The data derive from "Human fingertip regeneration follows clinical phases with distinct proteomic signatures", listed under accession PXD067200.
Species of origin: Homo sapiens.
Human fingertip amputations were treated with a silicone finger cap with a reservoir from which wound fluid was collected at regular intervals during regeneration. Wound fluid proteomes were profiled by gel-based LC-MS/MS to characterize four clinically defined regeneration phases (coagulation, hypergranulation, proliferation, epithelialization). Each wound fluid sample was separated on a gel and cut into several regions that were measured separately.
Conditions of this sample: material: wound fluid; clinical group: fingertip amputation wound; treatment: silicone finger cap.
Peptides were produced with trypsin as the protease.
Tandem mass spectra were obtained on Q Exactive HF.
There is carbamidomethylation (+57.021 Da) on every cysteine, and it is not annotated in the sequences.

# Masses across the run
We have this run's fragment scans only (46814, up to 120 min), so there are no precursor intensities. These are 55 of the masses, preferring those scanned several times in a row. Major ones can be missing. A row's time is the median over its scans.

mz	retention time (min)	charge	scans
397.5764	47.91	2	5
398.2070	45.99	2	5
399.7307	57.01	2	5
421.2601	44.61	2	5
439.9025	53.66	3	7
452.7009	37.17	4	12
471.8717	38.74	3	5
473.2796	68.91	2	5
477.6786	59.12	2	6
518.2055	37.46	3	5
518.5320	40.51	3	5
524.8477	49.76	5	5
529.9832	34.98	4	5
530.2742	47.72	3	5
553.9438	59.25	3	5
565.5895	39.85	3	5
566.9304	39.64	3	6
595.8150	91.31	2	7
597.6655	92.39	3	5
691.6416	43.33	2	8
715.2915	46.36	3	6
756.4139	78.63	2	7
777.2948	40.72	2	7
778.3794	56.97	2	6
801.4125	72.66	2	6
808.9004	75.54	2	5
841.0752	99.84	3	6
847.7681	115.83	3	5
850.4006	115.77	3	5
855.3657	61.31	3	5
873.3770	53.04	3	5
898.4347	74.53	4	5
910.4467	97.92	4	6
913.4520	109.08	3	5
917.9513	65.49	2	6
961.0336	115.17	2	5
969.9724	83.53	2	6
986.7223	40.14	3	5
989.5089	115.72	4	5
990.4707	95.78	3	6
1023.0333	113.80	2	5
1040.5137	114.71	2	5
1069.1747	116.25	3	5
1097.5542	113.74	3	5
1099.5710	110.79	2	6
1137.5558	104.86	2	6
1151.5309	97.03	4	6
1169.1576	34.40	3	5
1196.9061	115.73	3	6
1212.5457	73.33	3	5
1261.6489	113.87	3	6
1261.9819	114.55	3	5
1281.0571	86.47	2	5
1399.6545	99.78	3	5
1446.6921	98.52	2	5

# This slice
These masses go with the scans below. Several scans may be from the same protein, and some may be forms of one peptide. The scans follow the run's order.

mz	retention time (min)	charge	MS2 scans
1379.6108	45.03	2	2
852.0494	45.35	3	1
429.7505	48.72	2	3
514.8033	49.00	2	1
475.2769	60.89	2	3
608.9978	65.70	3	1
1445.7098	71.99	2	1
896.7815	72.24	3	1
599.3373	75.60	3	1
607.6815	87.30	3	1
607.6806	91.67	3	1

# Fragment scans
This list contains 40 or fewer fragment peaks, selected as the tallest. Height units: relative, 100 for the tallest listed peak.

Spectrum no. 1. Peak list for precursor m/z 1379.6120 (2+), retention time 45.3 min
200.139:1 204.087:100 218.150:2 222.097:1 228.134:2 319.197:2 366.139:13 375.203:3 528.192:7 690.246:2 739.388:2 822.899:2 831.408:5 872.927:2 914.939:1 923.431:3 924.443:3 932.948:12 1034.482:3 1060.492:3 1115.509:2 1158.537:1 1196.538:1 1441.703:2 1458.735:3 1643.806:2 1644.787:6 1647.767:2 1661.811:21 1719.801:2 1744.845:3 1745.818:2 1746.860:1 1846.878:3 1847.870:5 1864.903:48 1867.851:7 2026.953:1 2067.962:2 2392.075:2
Match: unassigned

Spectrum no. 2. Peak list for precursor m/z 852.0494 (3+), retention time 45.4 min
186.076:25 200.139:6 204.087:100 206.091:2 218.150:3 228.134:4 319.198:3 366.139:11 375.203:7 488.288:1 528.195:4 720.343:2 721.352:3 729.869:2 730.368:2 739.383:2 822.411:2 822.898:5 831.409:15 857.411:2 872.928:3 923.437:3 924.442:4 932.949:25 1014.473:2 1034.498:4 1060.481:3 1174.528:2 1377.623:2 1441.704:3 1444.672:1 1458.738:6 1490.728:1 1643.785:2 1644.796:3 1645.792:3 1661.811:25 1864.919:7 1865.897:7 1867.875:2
Match: NLFLNHSENATAK with an N-glycan of composition HexNAc3Hex3 (+1095.397 Da); the site is not settled
Match confidence: 90%
Source protein: Haptoglobin (HP, P00738) (or a close relative)
Fragment assignments: 218.150 -> y2 | 319.198 -> y3 | 857.411 -> y8 | 228.134 -> b2 | 375.203 -> b3 | 488.288 -> b4 | 739.383 -> b6 | 200.139 -> a2 | 186.076 -> oxonium HexNAc-H2O | 204.087 -> oxonium HexNAc | 366.139 -> oxonium HexHexNAc | 528.195 -> oxonium Hex2HexNAc | 729.869 -> Y0²⁺ | 831.409 -> Y1²⁺ | 932.949 -> Y2²⁺ | 1458.738 -> Y0 | 1661.811 -> Y1 | 730.368 -> Y0²⁺ isotope

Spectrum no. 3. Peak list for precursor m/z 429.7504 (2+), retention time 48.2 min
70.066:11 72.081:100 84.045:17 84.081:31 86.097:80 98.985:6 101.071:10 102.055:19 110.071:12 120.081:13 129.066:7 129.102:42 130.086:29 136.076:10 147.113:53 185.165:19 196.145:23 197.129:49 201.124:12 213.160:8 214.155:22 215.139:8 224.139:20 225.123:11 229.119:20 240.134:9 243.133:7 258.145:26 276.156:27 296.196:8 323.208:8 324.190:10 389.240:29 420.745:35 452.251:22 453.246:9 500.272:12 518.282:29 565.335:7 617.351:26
Match: QLVEIEK
Match confidence: 99%
Source protein: Haptoglobin (HP, P00738) (or a close relative)
Fragment assignments: 147.113 -> y1 | 276.156 -> y2 | 389.240 -> y3 | 518.282 -> y4 | 617.351 -> y5 | 129.102 -> y1-H2O | 130.086 -> y1-NH3 | 258.145 -> y2-H2O | 500.272 -> y4-H2O | 224.139 -> b2-H2O | 225.123 -> b2-NH3 | 323.208 -> b3-H2O | 324.190 -> b3-NH3 | 452.251 -> b4-H2O | 565.335 -> b5-H2O | 101.071 -> a1 | 214.155 -> a2 | 420.745 -> prec-H2O²⁺ | 185.165 -> int(LV-CO) | 201.124 -> int(VE-CO) | 213.160 -> int(LV) | 215.139 -> int(EI-CO) | 229.119 -> int(VE) | 243.133 -> int(EI) | 72.081 -> immonium V | 84.045 -> immonium E-H2O | 84.081 -> immonium K-NH3 | 86.097 -> immonium L/I | 102.055 -> immonium E

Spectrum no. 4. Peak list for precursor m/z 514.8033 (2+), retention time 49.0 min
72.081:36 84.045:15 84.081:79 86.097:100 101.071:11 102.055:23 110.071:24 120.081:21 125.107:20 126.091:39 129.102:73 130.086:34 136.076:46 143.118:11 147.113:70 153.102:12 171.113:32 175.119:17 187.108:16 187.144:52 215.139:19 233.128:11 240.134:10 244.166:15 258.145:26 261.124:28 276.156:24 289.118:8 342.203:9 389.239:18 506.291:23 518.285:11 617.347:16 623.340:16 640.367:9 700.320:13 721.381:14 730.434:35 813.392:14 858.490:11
Relative to scan 3, the neutral mass is about 170.11 Da heavier. The peaks in common include that scan's y1, y2, y3, y4 and y5.
Match: [Acetyl]-KQLVEIEK
Match confidence: 90%
Source protein: Haptoglobin (HP, P00738) (or a close relative)
Fragment assignments: 147.113 -> y1 | 276.156 -> y2 | 389.239 -> y3 | 518.285 -> y4 | 617.347 -> y5 | 730.434 -> y6 | 858.490 -> y7 | 171.113 -> b1 | 640.367 -> b5 | 129.102 -> y1-H2O | 130.086 -> y1-NH3 | 258.145 -> y2-H2O | 623.340 -> b5-NH3 | 143.118 -> a1 | 506.291 -> prec-NH3²⁺ | 342.203 -> int(LVE) | 72.081 -> immonium V | 84.045 -> immonium E-H2O | 84.081 -> immonium K-NH3 | 86.097 -> immonium L/I | 101.071 -> immonium Q | 102.055 -> immonium E

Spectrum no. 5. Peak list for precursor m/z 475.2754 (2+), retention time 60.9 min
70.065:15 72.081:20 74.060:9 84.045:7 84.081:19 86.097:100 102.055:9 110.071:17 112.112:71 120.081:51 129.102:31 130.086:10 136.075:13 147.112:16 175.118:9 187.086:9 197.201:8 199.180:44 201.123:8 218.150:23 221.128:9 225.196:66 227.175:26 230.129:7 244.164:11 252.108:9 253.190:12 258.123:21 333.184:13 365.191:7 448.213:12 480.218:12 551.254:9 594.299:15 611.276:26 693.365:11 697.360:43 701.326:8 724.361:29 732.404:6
Match: no peptide assigned

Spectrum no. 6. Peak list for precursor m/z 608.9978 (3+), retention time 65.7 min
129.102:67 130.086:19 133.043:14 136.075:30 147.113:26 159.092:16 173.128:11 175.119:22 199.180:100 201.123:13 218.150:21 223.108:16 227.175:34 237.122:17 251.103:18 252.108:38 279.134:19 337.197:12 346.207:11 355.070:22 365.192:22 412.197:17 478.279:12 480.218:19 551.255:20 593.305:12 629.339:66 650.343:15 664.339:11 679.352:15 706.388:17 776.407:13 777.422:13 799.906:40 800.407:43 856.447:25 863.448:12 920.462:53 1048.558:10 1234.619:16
Match: ILGGHLDAKGSFPWQAK
Match confidence: 99%
Source protein: Haptoglobin (HP, P00738) (or a close relative)
Fragment assignments: 147.113 -> y1 | 218.150 -> y2 | 346.207 -> y3 | 629.339 -> y5 | 776.407 -> y6 | 920.462 -> y8 | 1048.558 -> y9 | 1234.619 -> y11 | 799.906 -> y15²⁺ | 856.447 -> y16²⁺ | 227.175 -> b2 | 478.279 -> b5 | 706.388 -> b7 | 777.422 -> b8 | 129.102 -> y1-H2O | 130.086 -> y1-NH3 | 201.123 -> y2-NH3 | 199.180 -> a2 | 252.108 -> int(GGH) | 365.192 -> int(LGGH) | 412.197 -> int(PWQ) | 159.092 -> immonium W | 800.407 -> y15²⁺ isotope

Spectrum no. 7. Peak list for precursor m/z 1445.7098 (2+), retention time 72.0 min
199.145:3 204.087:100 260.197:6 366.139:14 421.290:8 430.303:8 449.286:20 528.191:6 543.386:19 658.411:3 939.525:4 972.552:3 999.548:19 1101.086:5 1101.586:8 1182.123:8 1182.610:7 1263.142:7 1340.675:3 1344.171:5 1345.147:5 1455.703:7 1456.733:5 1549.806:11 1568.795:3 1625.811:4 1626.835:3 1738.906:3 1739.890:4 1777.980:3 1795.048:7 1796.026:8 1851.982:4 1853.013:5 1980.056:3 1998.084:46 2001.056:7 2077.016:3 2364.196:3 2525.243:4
Match: VVLHPN[Glycan:HexNAc3Hex3]YSQVDIGLIK
Match confidence: 90%
Source protein: Haptoglobin (HP, P00738)
Fragment assignments: 260.197 -> y2 | 430.303 -> y4 | 543.386 -> y5 | 658.411 -> y6 | 199.145 -> b2 | 449.286 -> b4 | 421.290 -> a4 | 204.087 -> oxonium HexNAc | 366.139 -> oxonium HexHexNAc | 528.191 -> oxonium Hex2HexNAc | 999.548 -> Y1²⁺ | 1101.086 -> Y2²⁺ | 1182.123 -> Y3²⁺ | 1263.142 -> Y4²⁺ | 1344.171 -> Y5²⁺ | 1998.084 -> Y1 | 1101.586 -> Y2²⁺ isotope

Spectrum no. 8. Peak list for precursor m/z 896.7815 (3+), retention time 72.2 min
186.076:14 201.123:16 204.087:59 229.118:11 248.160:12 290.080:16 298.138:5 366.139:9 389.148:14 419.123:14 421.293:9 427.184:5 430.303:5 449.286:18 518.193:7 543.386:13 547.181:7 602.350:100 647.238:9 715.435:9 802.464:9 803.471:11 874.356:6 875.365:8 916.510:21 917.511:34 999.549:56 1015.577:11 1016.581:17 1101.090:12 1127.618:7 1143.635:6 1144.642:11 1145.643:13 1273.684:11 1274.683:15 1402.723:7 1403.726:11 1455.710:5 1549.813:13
Match: VVLHPN[Glycan:HexNAc2Hex3]YSQVDIGLIK picked at isotope +1
Match confidence: 90%
Source protein: Haptoglobin (HP, P00738)
Fragment assignments: 430.303 -> y4 | 543.386 -> y5 | 449.286 -> b4 | 421.293 -> a4 | 186.076 -> oxonium HexNAc-H2O | 204.087 -> oxonium HexNAc | 366.139 -> oxonium HexHexNAc | 999.549 -> Y1²⁺ | 1101.090 -> Y2²⁺

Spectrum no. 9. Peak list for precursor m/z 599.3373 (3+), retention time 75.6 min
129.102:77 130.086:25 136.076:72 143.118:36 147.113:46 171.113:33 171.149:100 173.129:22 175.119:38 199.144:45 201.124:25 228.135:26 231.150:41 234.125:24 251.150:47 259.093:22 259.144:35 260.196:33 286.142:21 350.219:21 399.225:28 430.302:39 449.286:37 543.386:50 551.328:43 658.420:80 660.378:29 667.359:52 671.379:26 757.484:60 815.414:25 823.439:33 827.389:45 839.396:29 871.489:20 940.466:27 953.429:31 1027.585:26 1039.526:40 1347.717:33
Match: VVLHPNYSQ[Deamidated]VDIGLIK
Match confidence: 95%
Source protein: Haptoglobin (HP, P00738)
Fragment assignments: 147.113 -> y1 | 260.196 -> y2 | 430.302 -> y4 | 543.386 -> y5 | 658.420 -> y6 | 757.484 -> y7 | 1347.717 -> y12 | 199.144 -> b2 | 449.286 -> b4 | 660.378 -> b6 | 823.439 -> b7 | 1039.526 -> b9 | 129.102 -> y1-H2O | 130.086 -> y1-NH3 | 171.149 -> a2 | 143.118 -> int(IG-CO) | 171.113 -> int(IG) | 251.150 -> int(LH) | 286.142 -> int(DIG) | 350.219 -> int(VLH) | 399.225 -> int(DIGL) | 136.076 -> immonium Y

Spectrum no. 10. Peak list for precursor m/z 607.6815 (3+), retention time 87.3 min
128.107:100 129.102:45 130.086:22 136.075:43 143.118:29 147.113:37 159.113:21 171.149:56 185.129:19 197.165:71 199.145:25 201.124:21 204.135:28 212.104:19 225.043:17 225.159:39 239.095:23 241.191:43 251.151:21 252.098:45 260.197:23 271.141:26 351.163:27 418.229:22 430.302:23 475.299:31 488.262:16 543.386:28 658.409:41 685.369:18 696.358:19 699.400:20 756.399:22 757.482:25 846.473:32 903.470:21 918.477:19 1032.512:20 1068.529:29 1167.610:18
Against scan 9, the neutral mass is about 25.03 Da heavier. Recurring here: that scan's y1, y2, y4, y5, y6 and y7.
Match: [Delta:H(2)C(2)]-VVLHPNYSQVDIGLIK
Match confidence: 85%
Source protein: Haptoglobin (HP, P00738)
Fragment assignments: 147.113 -> y1 | 260.197 -> y2 | 430.302 -> y4 | 543.386 -> y5 | 658.409 -> y6 | 757.482 -> y7 | 225.159 -> b2 | 475.299 -> b4 | 129.102 -> y1-H2O | 130.086 -> y1-NH3 | 918.477 -> b8-H2O | 197.165 -> a2 | 136.075 -> immonium Y

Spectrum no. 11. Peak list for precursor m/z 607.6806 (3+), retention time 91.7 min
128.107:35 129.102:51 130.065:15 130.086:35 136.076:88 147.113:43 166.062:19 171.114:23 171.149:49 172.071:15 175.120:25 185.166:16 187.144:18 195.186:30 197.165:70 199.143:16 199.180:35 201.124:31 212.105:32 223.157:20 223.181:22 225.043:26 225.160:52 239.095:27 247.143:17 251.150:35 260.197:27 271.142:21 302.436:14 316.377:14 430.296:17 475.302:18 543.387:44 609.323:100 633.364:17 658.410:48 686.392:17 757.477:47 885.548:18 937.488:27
Same precursor as scan 10, but 4 min later. Shared peaks include that scan's b2, b4, y1, y2, y4, y5, y6 and y7.
Match: [Delta:H(2)C(2)]-VVLHPNYSQVDIGLIK
Match confidence: 85%
Source protein: Haptoglobin (HP, P00738)
Fragment assignments: 147.113 -> y1 | 260.197 -> y2 | 187.144 -> y3²⁺ | 430.296 -> y4 | 543.387 -> y5 | 658.410 -> y6 | 757.477 -> y7 | 885.548 -> y8 | 225.160 -> b2 | 475.302 -> b4 | 686.392 -> b6 | 129.102 -> y1-H2O | 130.086 -> y1-NH3 | 197.165 -> a2 | 171.114 -> int(IG) | 223.157 -> int(LH-CO) | 251.150 -> int(LH) | 136.076 -> immonium Y

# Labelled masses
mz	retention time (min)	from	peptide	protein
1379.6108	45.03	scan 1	unassigned	-
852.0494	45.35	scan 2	NLFLNHSENATAK with an N-glycan of composition HexNAc3Hex3 (+1095.397 Da); the site is not settled	HP (or a close relative)
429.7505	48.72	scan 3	QLVEIEK	HP (or a close relative)
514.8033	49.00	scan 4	[Acetyl]-KQLVEIEK	HP (or a close relative)
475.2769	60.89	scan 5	unassigned	-
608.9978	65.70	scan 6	ILGGHLDAKGSFPWQAK	HP (or a close relative)
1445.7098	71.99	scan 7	VVLHPN[Glycan:HexNAc3Hex3]YSQVDIGLIK	HP
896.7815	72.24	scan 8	VVLHPN[Glycan:HexNAc2Hex3]YSQVDIGLIK picked at isotope +1	HP
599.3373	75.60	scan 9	VVLHPNYSQ[Deamidated]VDIGLIK	HP
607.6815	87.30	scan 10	[Delta:H(2)C(2)]-VVLHPNYSQVDIGLIK	HP
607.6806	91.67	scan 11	[Delta:H(2)C(2)]-VVLHPNYSQVDIGLIK	HP

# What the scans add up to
- Scans 2, 3, 4, 6, 7, 8, 9, 10 and 11: 5 peptides of Haptoglobin (HP, P00738). These scans cover residues 162-178, 203-215 and 228-251 of its 406 residues. 4 of the peptides could also come from a close relative.